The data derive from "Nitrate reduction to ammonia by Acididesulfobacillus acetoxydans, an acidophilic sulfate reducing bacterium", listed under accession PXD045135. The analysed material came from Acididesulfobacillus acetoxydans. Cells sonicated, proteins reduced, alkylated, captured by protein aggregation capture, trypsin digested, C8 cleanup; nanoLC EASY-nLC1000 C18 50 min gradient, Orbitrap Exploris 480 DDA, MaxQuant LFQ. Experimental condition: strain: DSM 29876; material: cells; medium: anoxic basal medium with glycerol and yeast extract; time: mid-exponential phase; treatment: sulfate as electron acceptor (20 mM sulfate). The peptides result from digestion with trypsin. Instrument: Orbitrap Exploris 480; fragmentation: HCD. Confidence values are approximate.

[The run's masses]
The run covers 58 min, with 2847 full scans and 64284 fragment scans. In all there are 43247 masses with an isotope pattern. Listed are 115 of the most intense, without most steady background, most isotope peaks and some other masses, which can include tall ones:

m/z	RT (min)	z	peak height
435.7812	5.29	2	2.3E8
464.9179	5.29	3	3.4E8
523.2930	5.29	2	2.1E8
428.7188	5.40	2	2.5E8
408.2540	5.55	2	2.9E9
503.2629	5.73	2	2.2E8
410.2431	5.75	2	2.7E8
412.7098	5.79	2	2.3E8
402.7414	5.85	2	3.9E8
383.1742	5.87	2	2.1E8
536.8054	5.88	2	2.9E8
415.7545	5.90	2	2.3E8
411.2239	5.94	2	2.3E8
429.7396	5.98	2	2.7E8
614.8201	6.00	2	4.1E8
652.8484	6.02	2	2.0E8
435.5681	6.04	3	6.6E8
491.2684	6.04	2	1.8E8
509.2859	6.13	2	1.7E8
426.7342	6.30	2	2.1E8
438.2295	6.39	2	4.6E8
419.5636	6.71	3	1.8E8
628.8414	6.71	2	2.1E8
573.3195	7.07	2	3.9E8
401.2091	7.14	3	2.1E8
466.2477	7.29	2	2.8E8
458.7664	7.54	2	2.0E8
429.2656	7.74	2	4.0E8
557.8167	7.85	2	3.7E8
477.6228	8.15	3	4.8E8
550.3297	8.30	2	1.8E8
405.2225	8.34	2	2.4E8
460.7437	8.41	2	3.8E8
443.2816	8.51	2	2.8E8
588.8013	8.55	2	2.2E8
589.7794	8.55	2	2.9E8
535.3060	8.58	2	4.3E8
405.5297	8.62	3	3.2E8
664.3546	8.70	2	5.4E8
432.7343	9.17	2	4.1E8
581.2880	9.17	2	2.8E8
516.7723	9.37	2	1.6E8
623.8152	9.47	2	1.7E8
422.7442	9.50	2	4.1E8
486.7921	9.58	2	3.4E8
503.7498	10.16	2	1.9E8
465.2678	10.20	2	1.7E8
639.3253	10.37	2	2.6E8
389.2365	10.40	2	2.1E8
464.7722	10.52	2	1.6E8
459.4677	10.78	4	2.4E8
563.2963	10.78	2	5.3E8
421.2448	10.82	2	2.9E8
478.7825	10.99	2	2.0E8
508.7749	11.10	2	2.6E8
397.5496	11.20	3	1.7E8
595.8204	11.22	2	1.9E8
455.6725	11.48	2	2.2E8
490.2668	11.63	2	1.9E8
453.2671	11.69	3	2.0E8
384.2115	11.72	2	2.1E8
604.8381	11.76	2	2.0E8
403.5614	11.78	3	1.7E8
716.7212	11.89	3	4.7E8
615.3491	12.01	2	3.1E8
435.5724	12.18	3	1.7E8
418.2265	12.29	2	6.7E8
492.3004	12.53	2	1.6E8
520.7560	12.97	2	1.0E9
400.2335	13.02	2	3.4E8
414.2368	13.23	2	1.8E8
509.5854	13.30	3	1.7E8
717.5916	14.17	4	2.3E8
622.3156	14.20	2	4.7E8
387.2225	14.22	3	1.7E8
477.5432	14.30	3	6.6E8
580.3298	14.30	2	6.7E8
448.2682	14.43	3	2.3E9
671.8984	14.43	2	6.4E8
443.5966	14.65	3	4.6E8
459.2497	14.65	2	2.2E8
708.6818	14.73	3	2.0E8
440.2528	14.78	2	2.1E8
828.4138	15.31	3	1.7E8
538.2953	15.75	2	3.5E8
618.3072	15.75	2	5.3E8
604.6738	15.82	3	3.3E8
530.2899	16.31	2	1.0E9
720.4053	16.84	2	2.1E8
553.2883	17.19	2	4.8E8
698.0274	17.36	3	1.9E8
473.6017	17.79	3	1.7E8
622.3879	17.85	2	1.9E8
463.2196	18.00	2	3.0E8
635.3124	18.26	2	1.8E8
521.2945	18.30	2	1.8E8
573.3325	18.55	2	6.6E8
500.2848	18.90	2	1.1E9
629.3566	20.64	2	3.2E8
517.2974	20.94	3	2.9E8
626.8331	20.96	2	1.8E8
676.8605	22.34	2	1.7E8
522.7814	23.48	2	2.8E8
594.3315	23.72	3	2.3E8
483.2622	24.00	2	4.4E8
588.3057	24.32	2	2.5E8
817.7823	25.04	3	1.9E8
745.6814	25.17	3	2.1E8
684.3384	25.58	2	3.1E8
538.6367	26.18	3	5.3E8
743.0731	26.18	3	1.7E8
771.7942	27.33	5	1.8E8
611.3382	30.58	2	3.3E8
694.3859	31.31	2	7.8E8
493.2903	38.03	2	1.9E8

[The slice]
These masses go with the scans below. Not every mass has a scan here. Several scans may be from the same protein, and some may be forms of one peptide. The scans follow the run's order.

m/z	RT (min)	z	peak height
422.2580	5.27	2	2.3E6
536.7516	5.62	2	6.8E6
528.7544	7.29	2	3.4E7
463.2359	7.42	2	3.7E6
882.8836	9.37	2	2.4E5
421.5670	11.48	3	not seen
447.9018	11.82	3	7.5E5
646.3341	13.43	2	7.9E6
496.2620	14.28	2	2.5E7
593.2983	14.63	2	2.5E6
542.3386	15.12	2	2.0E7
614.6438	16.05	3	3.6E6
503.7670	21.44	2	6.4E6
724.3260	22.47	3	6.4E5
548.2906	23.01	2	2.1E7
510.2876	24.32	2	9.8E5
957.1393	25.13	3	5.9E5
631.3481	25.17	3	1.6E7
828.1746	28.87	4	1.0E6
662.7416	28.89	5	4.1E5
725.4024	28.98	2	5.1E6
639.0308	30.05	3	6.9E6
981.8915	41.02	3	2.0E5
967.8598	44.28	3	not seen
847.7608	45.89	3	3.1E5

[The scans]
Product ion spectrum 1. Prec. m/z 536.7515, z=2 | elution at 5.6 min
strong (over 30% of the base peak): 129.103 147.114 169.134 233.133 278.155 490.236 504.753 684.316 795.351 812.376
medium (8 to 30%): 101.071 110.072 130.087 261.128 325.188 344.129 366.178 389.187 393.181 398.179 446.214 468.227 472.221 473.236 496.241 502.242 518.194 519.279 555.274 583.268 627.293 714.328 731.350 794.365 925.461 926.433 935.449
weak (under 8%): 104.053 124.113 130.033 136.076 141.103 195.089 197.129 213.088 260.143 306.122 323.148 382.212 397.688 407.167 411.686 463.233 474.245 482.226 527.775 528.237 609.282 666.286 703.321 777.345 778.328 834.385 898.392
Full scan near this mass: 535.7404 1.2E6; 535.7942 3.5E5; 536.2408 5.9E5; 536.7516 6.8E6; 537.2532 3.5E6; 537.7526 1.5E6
Ions assigned:
y1 147.114
y2 278.155
y3 393.181
y4 490.236
y5 627.293
y6 684.316
y7 812.376
y8 925.461
y8++ 463.233
b2 261.128
b3 389.187
b5 583.268
b7 795.351
b7++ 398.179
y1-H2O 129.103
y1-NH3 130.087
y2-H2O 260.143
y4-H2O 472.221
y5-H2O 609.282
y7-H2O 794.365
y7-H2O++ 397.688
b2-CH4SO 197.129
b3-CH4SO 325.188
b4-CH4SO 382.212
b7-CH4SO 731.350
b7-H2O 777.345
b7-NH3 778.328
a2 233.133
a5 555.274
parent-CH4SO++ 504.753
parent-NH3++ 528.237
GH internal 195.089
PD internal 213.088
QGH internal 323.148
PDM internal 344.129
GHPD internal 407.167
imm(Q) 101.071
imm(M) 104.053
imm(H) 110.072
Best match: M(+15.99)LQGHPDMK (0.99)
From: 1-deoxy-D-xylulose-5-phosphate synthase (DEACI_0331, A0A8S0WKY8)

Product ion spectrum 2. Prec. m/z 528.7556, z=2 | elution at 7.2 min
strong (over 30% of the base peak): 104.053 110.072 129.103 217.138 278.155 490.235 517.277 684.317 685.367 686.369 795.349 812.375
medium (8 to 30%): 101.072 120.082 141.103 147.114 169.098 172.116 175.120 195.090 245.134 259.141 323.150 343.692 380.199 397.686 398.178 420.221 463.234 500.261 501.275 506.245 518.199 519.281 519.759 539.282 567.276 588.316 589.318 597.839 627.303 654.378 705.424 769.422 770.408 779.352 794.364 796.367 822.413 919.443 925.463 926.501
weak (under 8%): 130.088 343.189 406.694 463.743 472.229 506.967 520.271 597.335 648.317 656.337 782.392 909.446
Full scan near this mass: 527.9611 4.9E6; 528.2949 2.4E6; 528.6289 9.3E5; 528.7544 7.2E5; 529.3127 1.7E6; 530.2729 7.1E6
Against scan 1, the neutral mass is about 15.99 Da lighter. Recurring here: that scan's y1, y2, y4, y5, y6, y7, y8 and y8++. Shifted by that mass: that scan's b2 to 245.134, b5 to 567.276, b7 to 779.352.
Ions assigned:
y1 147.114
y2 278.155
y4 490.235
y5 627.303
y6 684.317
y7 812.375
y7++ 406.694
y8 925.463
y8++ 463.234
b2 245.134
b5 567.276
b7 779.352
y1-H2O 129.103
y1-NH3 130.088
y4-H2O 472.229
y7-H2O 794.364
y7-NH3 795.349
y7-H2O++ 397.686
y7-NH3++ 398.178
a2 217.138
a5 539.282
GH internal 195.090
QGH internal 323.150
imm(Q) 101.072
imm(M) 104.053
imm(H) 110.072
Best match: MLQGHPDMK (0.99)
From: 1-deoxy-D-xylulose-5-phosphate synthase (DEACI_0331, A0A8S0WKY8)
Likely co-fragmented peptide: M(+15.99)KLHELKPAPGSTR [z=3] - y1 175.120, y4 420.221, y5 517.277, y6 588.316, y7 685.367

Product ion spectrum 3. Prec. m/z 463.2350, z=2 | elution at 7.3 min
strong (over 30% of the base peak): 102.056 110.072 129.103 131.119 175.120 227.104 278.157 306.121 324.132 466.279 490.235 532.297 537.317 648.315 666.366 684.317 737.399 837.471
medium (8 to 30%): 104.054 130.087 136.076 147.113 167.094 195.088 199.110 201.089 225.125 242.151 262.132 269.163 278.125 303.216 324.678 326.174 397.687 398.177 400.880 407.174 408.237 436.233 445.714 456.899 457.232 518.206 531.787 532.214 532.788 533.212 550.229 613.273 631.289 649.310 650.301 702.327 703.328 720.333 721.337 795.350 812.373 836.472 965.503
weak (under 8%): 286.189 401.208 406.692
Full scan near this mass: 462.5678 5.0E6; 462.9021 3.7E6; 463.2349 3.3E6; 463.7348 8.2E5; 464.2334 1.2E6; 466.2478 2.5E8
Against scan 2, this peptide measures about 131.04 Da lighter. The peaks in common include that scan's y1, y2, y4, y6, y7 and y7++. Moved by the same mass: that scan's b5 to 436.233 (b4 here), b7 to 648.315 (b6 here).
Ions assigned:
y1 147.113
y2 278.157
y4 490.235
y6 684.317
y7 812.373
y7++ 406.692
b2 242.151
b4 436.233
b6 648.315
y1-H2O 129.103
y1-NH3 130.087
y7-NH3 795.350
y7-H2O++ 397.687
y7-NH3++ 398.177
b2-NH3 225.125
b6-NH3 631.289
a4 408.237
imm(M) 104.054
imm(H) 110.072
Best match: LQGHPDMK (0.99)
From: 1-deoxy-D-xylulose-5-phosphate synthase (DEACI_0331, A0A8S0WKY8)
Likely co-fragmented peptide: EGHPEVAEAYKR [z=3] - y1 175.120, y2 303.216, b3 324.132, y3 466.279, y4 537.317, b5 550.229, b7 720.333, y6 737.399, y7 836.472

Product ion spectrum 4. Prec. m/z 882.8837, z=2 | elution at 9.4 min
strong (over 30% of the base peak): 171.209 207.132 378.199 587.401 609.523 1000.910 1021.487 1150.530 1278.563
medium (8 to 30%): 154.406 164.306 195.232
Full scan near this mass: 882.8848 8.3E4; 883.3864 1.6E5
Ions assigned:
y4 378.199
y11 1021.487
y12 1150.530
y14 1278.563
Best match: AGGGEDGAEGEESGAISGSK (0.60)
From: Lipopolysaccharide assembly protein A domain (DEACI_2371, A0A8S0WP58), if the peptide is right

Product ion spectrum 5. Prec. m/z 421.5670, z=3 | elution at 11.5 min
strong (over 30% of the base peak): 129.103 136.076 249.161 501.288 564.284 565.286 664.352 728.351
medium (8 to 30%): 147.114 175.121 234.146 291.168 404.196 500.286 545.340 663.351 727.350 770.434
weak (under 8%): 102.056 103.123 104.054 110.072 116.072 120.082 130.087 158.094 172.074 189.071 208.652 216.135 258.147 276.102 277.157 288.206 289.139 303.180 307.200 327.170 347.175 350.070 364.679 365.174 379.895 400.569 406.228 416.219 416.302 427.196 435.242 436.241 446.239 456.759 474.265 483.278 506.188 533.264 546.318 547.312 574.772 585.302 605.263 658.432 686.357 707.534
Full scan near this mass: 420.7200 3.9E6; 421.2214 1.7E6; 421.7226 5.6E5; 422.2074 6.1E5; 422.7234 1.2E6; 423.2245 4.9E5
Ions assigned:
y1 175.121
y3 416.302
y3++ 208.652
y4 545.340
y5 658.432
b4 506.188
b5 605.263
y1-NH3 158.094
b3-CH4SO 327.170
imm(E) 102.056
imm(M) 104.054
Best match: M(+15.99)DKDVLELKR (0.90)
From: 1-deoxy-D-xylulose-5-phosphate synthase (DEACI_0331, A0A8S0WKY8)

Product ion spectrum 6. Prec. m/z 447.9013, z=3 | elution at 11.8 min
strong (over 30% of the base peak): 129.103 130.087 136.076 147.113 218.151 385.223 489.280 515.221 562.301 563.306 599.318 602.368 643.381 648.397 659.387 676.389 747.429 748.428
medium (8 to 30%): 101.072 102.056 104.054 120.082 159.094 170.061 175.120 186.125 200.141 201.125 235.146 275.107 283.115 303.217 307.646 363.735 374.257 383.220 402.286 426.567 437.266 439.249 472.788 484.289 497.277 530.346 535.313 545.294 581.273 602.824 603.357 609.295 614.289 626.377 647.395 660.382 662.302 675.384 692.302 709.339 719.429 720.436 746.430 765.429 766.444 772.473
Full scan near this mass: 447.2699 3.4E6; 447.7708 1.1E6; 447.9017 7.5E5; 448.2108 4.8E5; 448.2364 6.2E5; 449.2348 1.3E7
Ions assigned:
y1 175.120
y2 303.217
y3 402.286
y4 530.346
y5 659.387
y6 772.473
y7++ 437.266
y8++ 472.788
a2 283.115
imm(Q) 101.072
imm(E) 102.056
imm(M) 104.054
imm(Y) 136.076
Best match: M(+15.99)YSATLEQVKR (0.90)
From: Uncharacterized protein (DEACI_0572, A0A8S0VVP9)

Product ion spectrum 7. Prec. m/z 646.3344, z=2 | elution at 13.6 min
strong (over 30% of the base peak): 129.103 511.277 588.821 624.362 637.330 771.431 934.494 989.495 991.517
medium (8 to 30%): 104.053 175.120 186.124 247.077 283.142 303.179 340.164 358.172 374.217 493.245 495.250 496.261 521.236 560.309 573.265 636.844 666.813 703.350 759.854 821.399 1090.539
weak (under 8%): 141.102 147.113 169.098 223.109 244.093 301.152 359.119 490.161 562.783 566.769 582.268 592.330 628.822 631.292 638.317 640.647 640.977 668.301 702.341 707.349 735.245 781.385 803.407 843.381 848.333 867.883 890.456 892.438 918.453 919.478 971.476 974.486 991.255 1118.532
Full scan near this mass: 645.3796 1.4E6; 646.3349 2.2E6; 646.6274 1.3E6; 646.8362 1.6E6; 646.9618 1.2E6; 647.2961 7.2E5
Ions assigned:
y1 175.120
y3 303.179
y4 374.217
y5 511.277
y6 624.362
y7 771.431
y8 934.494
y9 991.517
y9++ 496.261
y10++ 560.309
y11++ 588.821
b3 301.152
b4 358.172
b5 521.236
b6 668.301
b7 781.385
b8 918.453
b9 989.495
b9++ 495.250
y9-NH3 974.486
b3-H2O 283.142
b4-H2O 340.164
b9-H2O 971.476
a5 493.245
a8 890.456
parent-H2O++ 637.330
GK internal 186.124
Best match: DGKGYFLHAGAR (0.99)
From: Uncharacterized protein (DEACI_0572, A0A8S0VVP9)
Likely co-fragmented peptide: MDNEMNLTPANDTSEKK [z=3] - y1 147.113, b2 247.077, b4 490.161, y5 592.330, b6 735.245, b7 848.333, y8 892.438, y10 1090.539

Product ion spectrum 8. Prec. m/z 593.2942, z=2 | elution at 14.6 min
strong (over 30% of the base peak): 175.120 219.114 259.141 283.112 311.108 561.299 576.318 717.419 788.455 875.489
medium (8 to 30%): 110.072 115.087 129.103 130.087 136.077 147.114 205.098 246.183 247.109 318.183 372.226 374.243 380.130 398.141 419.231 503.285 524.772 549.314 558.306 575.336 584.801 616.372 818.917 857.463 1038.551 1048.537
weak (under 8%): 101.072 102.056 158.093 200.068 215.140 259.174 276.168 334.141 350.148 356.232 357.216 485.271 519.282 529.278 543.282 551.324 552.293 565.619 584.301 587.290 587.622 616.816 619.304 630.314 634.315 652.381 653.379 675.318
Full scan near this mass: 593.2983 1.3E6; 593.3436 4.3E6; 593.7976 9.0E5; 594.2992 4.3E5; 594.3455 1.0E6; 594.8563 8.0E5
Relative to scan 6, the neutral mass is about 156.11 Da lighter. Shifted by that mass: scan 6's y2 to 147.114 (y1 here), y3 to 246.183 (y2 here), y4 to 374.243 (y3 here), y5 to 503.285 (y4 here), y6 to 616.372 (y5 here).
Ions assigned:
y1 147.114
y2 246.183
y3 374.243
y4 503.285
y5 616.372
y6 717.419
y7 788.455
y8 875.489
y9 1038.551
b2 311.108
b3 398.141
y1-H2O 129.103
y1-NH3 130.087
y3-H2O 356.232
y3-NH3 357.216
y4-H2O 485.271
b2-CH4SO 247.109
b3-CH4SO 334.141
b3-H2O 380.130
a2 283.112
parent-CH4SO++ 561.299
TL internal 215.140
imm(Q) 101.072
imm(E) 102.056
imm(Y) 136.077
Best match: M(+15.99)YSATLEQVK (0.90)
From: Uncharacterized protein (DEACI_0572, A0A8S0VVP9)

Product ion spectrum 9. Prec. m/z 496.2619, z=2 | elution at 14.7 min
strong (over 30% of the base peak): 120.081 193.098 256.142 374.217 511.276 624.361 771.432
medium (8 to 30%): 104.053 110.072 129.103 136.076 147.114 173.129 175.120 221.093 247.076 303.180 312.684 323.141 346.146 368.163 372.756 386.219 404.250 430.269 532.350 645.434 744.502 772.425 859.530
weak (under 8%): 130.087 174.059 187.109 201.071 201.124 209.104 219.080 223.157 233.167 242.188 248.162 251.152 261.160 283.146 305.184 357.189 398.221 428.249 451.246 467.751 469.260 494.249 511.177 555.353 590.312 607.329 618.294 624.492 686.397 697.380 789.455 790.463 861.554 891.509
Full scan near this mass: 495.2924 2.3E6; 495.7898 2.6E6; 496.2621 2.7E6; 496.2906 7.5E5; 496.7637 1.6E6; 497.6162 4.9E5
Compared with scan 7, this peptide measures about 300.14 Da lighter. Shared peaks include that scan's y1, y3, y4, y5, y6 and y7. Shifted by that mass: scan 7's b5 to 221.093 (b2 here), b6 to 368.163 (b3 here).
Ions assigned:
y1 175.120
y3 303.180
y4 374.217
y5 511.276
y5++ 256.142
y6 624.361
y6++ 312.684
y7 771.432
y7++ 386.219
y8++ 467.751
b2 221.093
b3 368.163
y4-NH3 357.189
y5-NH3 494.249
y6-NH3 607.329
a2 193.098
HA internal 209.104
LH-CO internal 223.157
FL-CO internal 233.167
LH internal 251.152
FL internal 261.160
FLH internal 398.221
FLHA internal 469.260
imm(H) 110.072
imm(F) 120.081
imm(Y) 136.076
Best match: GYFLHAGAR (0.99)
From: Uncharacterized protein (DEACI_0572, A0A8S0VVP9)
Likely co-fragmented peptide: MDVLKVSAK [z=2] - y1 147.114, b2 247.076, y3 305.184, b3 346.146, y4 404.250, y5 532.350, y6 645.434, b6 686.397, y7 744.502, y8 859.530

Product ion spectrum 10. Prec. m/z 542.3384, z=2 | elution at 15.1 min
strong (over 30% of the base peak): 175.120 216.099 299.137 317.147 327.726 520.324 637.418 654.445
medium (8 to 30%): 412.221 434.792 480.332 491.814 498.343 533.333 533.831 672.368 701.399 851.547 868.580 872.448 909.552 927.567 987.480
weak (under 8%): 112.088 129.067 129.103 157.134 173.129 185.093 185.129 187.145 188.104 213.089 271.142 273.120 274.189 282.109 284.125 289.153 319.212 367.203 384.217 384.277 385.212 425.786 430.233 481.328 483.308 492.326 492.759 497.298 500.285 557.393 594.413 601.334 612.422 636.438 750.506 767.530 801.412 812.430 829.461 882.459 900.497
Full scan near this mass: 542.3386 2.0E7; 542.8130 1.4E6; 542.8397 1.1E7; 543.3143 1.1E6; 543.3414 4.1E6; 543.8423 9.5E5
Ions assigned:
y1 175.120
y4 557.393
y5 654.445
y5++ 327.726
y6 767.530
y7 868.580
y7++ 434.792
y8++ 491.814
b2 216.099
b3 317.147
b4 430.233
b8 909.552
y5-NH3 637.418
y5-NH3++ 319.212
y6-NH3 750.506
y7-NH3 851.547
y7-H2O++ 425.786
b3-H2O 299.137
b4-H2O 412.221
a2 188.104
a3 289.153
parent-H2O++ 533.333
PLIR internal 480.332
imm(R-NH3) 112.088
parent-H2O++ M+1 533.831
Best match: TNTIPLIRR (0.99)
From: Uncharacterized protein (DEACI_0572, A0A8S0VVP9)

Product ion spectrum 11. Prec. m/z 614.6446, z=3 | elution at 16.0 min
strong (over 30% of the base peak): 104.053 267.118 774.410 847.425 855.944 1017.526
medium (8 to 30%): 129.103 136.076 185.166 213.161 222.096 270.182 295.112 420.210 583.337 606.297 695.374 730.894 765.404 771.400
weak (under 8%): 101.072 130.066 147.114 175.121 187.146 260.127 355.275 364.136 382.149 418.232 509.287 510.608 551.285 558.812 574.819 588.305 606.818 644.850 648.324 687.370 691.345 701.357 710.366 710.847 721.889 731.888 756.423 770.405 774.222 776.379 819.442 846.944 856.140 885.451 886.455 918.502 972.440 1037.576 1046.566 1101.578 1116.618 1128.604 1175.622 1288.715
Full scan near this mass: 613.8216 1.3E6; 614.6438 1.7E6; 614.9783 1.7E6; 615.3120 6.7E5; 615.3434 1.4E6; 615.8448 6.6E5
Ions assigned:
y1 147.114
y4 420.210
y6 691.345
y7 819.442
y8 918.502
y9 1046.566
y10 1175.622
y10++ 588.305
y11 1288.715
y11++ 644.850
y12++ 695.374
y13++ 730.894
y14++ 774.410
y15++ 855.944
b2 295.112
b3 382.149
y1-H2O 129.103
y2-NH3++ 130.066
y13-H2O++ 721.889
y14-H2O++ 765.404
y15-H2O++ 846.944
y15-NH3++ 847.425
b3-H2O 364.136
a2 267.118
SAT internal 260.127
imm(Q) 101.072
imm(M) 104.053
imm(Y) 136.076
Best match: MYSATLEQVKRDSGEK (0.99)
From: Uncharacterized protein (DEACI_0572, A0A8S0VVP9)
Likely co-fragmented peptide: IVGIAQTEAEAK [z=2] - b2 213.161, b3 270.182, y4 418.232, y6 648.324, y7 776.379, y10 1017.526

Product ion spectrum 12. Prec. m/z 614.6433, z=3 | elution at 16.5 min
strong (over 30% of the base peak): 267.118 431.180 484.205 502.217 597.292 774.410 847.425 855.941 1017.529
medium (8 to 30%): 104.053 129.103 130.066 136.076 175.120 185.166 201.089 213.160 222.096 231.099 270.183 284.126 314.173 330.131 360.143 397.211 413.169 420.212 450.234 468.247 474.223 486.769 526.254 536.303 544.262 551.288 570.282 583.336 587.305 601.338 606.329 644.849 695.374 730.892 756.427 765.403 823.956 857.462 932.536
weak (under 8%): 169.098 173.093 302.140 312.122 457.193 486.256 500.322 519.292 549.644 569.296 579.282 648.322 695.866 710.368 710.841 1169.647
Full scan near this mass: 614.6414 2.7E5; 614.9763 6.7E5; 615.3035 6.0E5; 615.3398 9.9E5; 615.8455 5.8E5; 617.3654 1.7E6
Same precursor as scan 11. Shared peaks include scan 11's y4, y11++, y12++, y13++, y14++ and y15++.
Ions assigned:
y4 420.212
y11++ 644.849
y12++ 695.374
y13++ 730.892
y14++ 774.410
y15++ 855.941
y1-H2O 129.103
y14-H2O++ 765.403
y15-NH3++ 847.425
a2 267.118
imm(M) 104.053
imm(Y) 136.076
Best match: MYSATLEQVKRDSGEK (0.90)
From: Uncharacterized protein (DEACI_0572, A0A8S0VVP9)

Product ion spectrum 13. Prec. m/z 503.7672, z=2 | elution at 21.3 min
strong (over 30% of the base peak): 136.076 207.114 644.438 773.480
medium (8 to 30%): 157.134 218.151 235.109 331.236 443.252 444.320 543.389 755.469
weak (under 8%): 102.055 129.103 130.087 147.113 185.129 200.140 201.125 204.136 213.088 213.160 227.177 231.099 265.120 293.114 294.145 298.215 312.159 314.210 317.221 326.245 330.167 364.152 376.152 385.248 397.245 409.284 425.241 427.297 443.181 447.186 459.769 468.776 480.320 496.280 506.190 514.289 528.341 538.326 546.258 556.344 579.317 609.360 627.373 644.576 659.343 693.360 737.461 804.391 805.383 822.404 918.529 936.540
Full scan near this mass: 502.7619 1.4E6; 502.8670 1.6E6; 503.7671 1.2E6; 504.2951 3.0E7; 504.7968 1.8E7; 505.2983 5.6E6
Ions assigned:
y1 147.113
y2 204.136
y3 317.221
y5 579.317
y6 693.360
y7 822.404
b2 185.129
y1-H2O 129.103
y1-NH3 130.087
y7-H2O 804.391
y7-NH3 805.383
a2 157.134
imm(E) 102.055
Best match: AIENFDIGK (0.90)
From: Uncharacterized protein (DEACI_0572, A0A8S0VVP9)
Likely co-fragmented peptide: AYETVLLAK [z=2] - y2 218.151, b2 235.109, y3 331.236, b3 364.152, y4 444.320, y5 543.389, y6 644.438, y7 773.480, y8 936.540

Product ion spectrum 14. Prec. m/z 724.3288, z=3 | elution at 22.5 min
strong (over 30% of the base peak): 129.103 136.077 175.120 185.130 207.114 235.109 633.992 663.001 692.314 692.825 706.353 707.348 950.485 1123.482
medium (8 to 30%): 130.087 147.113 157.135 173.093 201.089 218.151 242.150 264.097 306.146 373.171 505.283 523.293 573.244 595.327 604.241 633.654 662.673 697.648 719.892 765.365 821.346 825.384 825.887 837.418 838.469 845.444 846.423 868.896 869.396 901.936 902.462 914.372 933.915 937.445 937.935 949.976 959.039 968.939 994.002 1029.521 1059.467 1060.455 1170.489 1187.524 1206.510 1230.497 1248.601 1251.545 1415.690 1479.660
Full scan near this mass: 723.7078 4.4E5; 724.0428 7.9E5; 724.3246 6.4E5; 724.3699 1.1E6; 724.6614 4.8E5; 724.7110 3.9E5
Ions assigned: no assignments
Best match: not identified

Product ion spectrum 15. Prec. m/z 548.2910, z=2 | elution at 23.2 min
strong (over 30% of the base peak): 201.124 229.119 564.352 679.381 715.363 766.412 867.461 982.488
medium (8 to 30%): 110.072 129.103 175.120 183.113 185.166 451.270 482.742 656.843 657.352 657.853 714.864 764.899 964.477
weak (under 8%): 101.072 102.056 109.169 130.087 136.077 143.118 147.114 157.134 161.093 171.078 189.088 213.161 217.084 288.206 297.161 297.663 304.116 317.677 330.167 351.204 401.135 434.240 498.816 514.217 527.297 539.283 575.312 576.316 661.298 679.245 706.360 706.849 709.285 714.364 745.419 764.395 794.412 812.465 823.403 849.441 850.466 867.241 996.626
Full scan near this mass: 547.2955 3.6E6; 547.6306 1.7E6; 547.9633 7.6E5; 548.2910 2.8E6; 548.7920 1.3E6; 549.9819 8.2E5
Ions assigned:
y1 175.120
y2 288.206
y3 451.270
y4 564.352
y5 679.381
y6 766.412
y7 867.461
y8 982.488
b2 229.119
b3 330.167
y8-H2O 964.477
y8-H2O++ 482.742
b5-H2O 514.217
a2 201.124
parent-H2O++ 539.283
TS-CO internal 161.093
TS-H2O internal 171.078
TS internal 189.088
DT internal 217.084
DTS internal 304.116
imm(Y) 136.077
Best match: IDTSDIYIR (0.99)
From: Uncharacterized protein (DEACI_0572, A0A8S0VVP9)

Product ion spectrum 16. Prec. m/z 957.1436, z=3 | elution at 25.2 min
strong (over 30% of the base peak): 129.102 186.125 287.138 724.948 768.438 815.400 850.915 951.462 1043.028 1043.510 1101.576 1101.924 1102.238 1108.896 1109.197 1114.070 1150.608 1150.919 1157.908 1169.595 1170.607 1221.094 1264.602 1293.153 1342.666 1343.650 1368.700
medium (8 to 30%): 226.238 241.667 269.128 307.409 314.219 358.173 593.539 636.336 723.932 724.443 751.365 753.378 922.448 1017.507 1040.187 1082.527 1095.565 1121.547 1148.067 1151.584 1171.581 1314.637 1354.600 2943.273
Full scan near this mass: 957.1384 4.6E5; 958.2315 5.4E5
Ions assigned:
y11 1169.595
y14 1368.700
y15++ 753.378
y20++ 1017.507
y23++ 1221.094
y24++ 1264.602
y26++ 1342.666
b2 186.125
b11 1121.547
b14++ 751.365
b16++ 815.400
b17++ 850.915
y1-H2O 129.102
y11-H2O 1151.584
parent-NH3+++ 951.462
y11 M+1 1170.607
Best match: GKGVSFMEN(+0.98)AVGWHGAAPNAEQGQQGLK (0.85)
From: 1-deoxy-D-xylulose-5-phosphate synthase (DEACI_0331, A0A8S0WKY8)

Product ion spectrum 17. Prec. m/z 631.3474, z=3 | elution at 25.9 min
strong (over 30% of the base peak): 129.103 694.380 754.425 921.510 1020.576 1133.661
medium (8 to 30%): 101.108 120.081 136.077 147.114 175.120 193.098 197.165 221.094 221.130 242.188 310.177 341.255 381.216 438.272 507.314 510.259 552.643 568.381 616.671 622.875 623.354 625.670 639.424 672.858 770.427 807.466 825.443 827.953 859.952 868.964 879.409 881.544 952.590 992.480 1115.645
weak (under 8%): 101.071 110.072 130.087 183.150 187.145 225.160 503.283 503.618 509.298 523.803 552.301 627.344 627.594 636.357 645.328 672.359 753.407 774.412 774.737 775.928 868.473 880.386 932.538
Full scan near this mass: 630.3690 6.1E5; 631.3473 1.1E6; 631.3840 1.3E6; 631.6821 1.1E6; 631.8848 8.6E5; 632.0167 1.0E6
Ions assigned:
y1 175.120
y9++ 507.314
y11++ 636.357
b2 221.094
b7 879.409
b8 992.480
y7-NH3 770.427
y11-H2O++ 627.344
y13-NH3++ 754.425
y14-NH3++ 827.953
a2 193.098
parent-NH3+++ 625.670
imm(Q) 101.071
imm(F) 120.081
imm(Y) 136.077
Best match: GYFPREELLGLRQTGR (0.90)
From: 1-deoxy-D-xylulose-5-phosphate synthase (DEACI_0331, A0A8S0WKY8)
Likely co-fragmented peptide: KLVNIAIEAYK [z=2] - y1 147.114, b2 242.188, y2 310.177, b3 341.255, y3 381.216, y4 510.259, b5 568.381, b6 639.424, y6 694.380, y7 807.466, b8 881.544, y8 921.510, b9 952.590, y9 1020.576, b10 1115.645, y10 1133.661

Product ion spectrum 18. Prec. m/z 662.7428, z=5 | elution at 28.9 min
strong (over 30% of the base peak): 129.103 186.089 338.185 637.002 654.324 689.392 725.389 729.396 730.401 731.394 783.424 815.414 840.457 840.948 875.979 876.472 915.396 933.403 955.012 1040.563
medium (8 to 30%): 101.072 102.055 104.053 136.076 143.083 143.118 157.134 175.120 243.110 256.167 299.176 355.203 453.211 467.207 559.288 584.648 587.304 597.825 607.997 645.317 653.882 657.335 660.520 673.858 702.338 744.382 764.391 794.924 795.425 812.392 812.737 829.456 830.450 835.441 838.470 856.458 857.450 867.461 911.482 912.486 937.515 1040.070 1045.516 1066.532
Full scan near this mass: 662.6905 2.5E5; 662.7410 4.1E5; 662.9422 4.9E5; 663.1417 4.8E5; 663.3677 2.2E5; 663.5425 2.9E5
Ions assigned:
y1 175.120
y2 338.185
y3 453.211
y7 937.515
y11++ 653.882
y12++ 689.392
y14++ 783.424
y15++ 840.457
y16++ 875.979
y17++ 911.482
y17+++ 607.997
y18++ 955.012
y18+++ 637.002
y20++ 1040.070
b4 355.203
b10 933.403
y16-NH3++ 867.461
b10-H2O 915.396
GQG internal 243.110
ALA internal 256.167
imm(Q) 101.072
imm(M) 104.053
imm(Y) 136.076
y20++ M+1 1040.563
Best match: TPGVDMSTGSLGQGLSAANGMALAGKLDKKDYR (0.90)
From: 1-deoxy-D-xylulose-5-phosphate synthase (DEACI_0331, A0A8S0WKY8)

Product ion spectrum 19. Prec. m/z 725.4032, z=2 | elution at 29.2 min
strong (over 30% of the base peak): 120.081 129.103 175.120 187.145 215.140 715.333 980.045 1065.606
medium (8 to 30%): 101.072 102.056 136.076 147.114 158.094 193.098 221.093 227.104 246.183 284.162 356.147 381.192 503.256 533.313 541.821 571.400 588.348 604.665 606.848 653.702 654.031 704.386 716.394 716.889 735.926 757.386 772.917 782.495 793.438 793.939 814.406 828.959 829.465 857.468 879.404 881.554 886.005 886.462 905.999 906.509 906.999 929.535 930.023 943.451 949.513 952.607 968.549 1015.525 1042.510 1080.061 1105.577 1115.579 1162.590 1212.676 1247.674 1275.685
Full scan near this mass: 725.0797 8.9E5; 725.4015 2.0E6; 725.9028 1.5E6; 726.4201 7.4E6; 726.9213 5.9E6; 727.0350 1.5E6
Against scan 17, this peptide measures about 442.23 Da lighter. Shared peaks include scan 17's b2, b7 and y1.
Ions assigned:
y1 175.120
y5 571.400
y7 829.465
y9++ 541.821
b2 221.093
b7 879.404
b9 1105.577
b10 1162.590
b11 1275.685
y1-NH3 158.094
y8-NH3 968.549
y9-NH3 1065.606
y9-NH3++ 533.313
y10-NH3 1212.676
y10-NH3++ 606.848
a2 193.098
parent-H2O++ 716.394
parent-NH3++ 716.889
imm(E) 102.056
imm(F) 120.081
imm(Y) 136.076
Best match: GYFPREELLGLR (0.99)
From: 1-deoxy-D-xylulose-5-phosphate synthase (DEACI_0331, A0A8S0WKY8)

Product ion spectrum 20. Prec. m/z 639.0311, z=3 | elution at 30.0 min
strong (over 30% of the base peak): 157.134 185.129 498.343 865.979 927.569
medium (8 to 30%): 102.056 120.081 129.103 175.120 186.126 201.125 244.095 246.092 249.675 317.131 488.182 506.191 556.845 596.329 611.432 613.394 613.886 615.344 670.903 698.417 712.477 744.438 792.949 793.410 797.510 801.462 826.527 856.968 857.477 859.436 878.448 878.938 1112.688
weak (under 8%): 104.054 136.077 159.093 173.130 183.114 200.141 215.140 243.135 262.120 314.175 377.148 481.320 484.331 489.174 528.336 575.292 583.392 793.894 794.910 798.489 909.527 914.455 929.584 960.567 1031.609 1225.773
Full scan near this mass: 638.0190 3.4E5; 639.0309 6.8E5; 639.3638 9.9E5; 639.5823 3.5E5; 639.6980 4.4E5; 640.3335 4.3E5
Compared with scan 13, the neutral mass is about 908.55 Da heavier. Recurring here: scan 13's b2. Shifted by that mass: scan 13's y2 to 1112.688 (y10 here), y3 to 1225.773 (y11 here).
Ions assigned:
y1 175.120
y4 498.343
y4++ 249.675
y5 611.432
y6 712.477
y7 826.527
y8 927.569
y9++ 528.336
y10 1112.688
y10++ 556.845
y11 1225.773
y11++ 613.394
y12++ 670.903
y13++ 744.438
y14++ 801.462
y15++ 865.979
b2 185.129
b3 314.175
b5 575.292
y4-NH3 481.320
y14-NH3++ 792.949
y15-H2O++ 856.968
y15-NH3++ 857.477
a2 157.134
GK internal 186.126
TI internal 215.140
IE internal 243.135
EN internal 244.095
NF internal 262.120
NFD internal 377.148
ENFD internal 506.191
imm(E) 102.056
imm(F) 120.081
Best match: AIENFDIGKTNTIPLIR (0.99)
From: Uncharacterized protein (DEACI_0572, A0A8S0VVP9)

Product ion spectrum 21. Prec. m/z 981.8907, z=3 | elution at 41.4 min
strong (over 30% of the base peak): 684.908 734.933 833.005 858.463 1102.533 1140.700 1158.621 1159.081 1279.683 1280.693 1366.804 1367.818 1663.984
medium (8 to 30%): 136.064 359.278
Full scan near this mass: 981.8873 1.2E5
Ions assigned:
y10 1140.700
y12 1366.804
y15 1663.984
b12 1279.683
b12 M+1 1280.693
y12 M+1 1367.818
Best match: NTGFRPALPPEVPVTPEPTLSELVILR at M+1 (0.60)
From: 3-oxoadipate CoA-transferase subunit B (DEACI_1435, A0A8S0XWL2), if the peptide is right

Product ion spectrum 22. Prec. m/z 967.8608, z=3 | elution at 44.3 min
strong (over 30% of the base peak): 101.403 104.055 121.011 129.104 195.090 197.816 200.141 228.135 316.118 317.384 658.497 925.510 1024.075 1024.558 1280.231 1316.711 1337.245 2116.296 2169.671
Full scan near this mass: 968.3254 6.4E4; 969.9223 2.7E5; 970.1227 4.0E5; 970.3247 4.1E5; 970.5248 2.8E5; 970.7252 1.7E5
Ions assigned: no assignments
Best match: no reliable match

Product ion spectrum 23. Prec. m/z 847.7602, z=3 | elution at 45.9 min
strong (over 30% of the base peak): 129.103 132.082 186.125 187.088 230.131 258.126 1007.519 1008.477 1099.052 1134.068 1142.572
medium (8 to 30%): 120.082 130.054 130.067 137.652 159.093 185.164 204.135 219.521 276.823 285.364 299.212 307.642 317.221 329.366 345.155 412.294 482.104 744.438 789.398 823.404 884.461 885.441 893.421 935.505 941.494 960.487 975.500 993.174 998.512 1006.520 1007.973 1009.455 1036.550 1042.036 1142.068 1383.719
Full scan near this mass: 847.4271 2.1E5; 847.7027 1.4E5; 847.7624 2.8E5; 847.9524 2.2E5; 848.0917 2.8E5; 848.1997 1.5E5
Ions assigned:
y2 204.135
y3 317.221
y7 823.404
y9 1007.519
y12 1383.719
y16++ 941.494
y17++ 998.512
y18++ 1042.036
y19++ 1099.052
y20++ 1142.572
b2 258.126
b3 345.155
y1-H2O 129.103
y2-H2O 186.125
y3-H2O 299.212
y20-NH3++ 1134.068
a2 230.131
imm(F) 120.082
imm(W) 159.093
Best match: AWSNSNLQQEFTKAIEN(+0.98)FDIGK (0.75)
From: Uncharacterized protein (DEACI_0572, A0A8S0VVP9), if the peptide is right

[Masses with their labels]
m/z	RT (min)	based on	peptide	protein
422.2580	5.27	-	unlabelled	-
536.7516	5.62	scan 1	M(+15.99)LQGHPDMK	1-deoxy-D-xylulose-5-phosphate synthase (A0A8S0WKY8)
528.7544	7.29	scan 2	MLQGHPDMK	1-deoxy-D-xylulose-5-phosphate synthase (A0A8S0WKY8)
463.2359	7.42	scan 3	LQGHPDMK	1-deoxy-D-xylulose-5-phosphate synthase (A0A8S0WKY8)
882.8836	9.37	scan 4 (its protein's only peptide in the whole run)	AGGGEDGAEGEESGAISGSK (uncertain)	Lipopolysaccharide assembly protein A domain (A0A8S0WP58), if the peptide is right (rests on one peptide)
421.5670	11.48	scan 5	M(+15.99)DKDVLELKR	1-deoxy-D-xylulose-5-phosphate synthase (A0A8S0WKY8)
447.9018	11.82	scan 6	M(+15.99)YSATLEQVKR	Uncharacterized protein (A0A8S0VVP9)
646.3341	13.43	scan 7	DGKGYFLHAGAR	Uncharacterized protein (A0A8S0VVP9)
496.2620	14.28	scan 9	GYFLHAGAR	Uncharacterized protein (A0A8S0VVP9)
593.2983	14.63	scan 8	M(+15.99)YSATLEQVK	Uncharacterized protein (A0A8S0VVP9)
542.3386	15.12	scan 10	TNTIPLIRR	Uncharacterized protein (A0A8S0VVP9)
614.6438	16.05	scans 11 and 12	MYSATLEQVKRDSGEK	Uncharacterized protein (A0A8S0VVP9)
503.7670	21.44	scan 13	AIENFDIGK	Uncharacterized protein (A0A8S0VVP9)
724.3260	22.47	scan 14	unlabelled	-
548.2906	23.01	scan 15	IDTSDIYIR	Uncharacterized protein (A0A8S0VVP9)
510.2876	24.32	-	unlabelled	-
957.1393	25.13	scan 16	GKGVSFMEN(+0.98)AVGWHGAAPNAEQGQQGLK	1-deoxy-D-xylulose-5-phosphate synthase (A0A8S0WKY8)
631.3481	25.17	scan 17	GYFPREELLGLRQTGR	1-deoxy-D-xylulose-5-phosphate synthase (A0A8S0WKY8)
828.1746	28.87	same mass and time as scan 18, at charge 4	TPGVDMSTGSLGQGLSAANGMALAGKLDKKDYR	1-deoxy-D-xylulose-5-phosphate synthase (A0A8S0WKY8)
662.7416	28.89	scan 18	TPGVDMSTGSLGQGLSAANGMALAGKLDKKDYR	1-deoxy-D-xylulose-5-phosphate synthase (A0A8S0WKY8)
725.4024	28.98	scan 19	GYFPREELLGLR	1-deoxy-D-xylulose-5-phosphate synthase (A0A8S0WKY8)
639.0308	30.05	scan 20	AIENFDIGKTNTIPLIR	Uncharacterized protein (A0A8S0VVP9)
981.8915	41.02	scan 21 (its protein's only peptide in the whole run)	NTGFRPALPPEVPVTPEPTLSELVILR at M+1 (uncertain)	3-oxoadipate CoA-transferase subunit B (A0A8S0XWL2), if the peptide is right (rests on one peptide)
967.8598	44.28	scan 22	unlabelled	-
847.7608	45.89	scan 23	AWSNSNLQQEFTKAIEN(+0.98)FDIGK (uncertain)	Uncharacterized protein (A0A8S0VVP9), if the peptide is right

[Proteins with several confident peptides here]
- Scans 1, 2, 3, 5, 16, 17, 18 and 19: 7 peptides of 1-deoxy-D-xylulose-5-phosphate synthase (DEACI_0331, A0A8S0WKY8). These scans cover residues 1-10, 83-107, 109-141 and 241-268 of its 278 residues.
- Scans 6, 7, 8, 9, 10, 11, 12, 13, 15 and 20: 9 peptides of Uncharacterized protein (DEACI_0572, A0A8S0VVP9). These scans cover residues 1-16, 55-63, 140-157 and 175-186 of its 203 residues. Scan 23 may belong here too.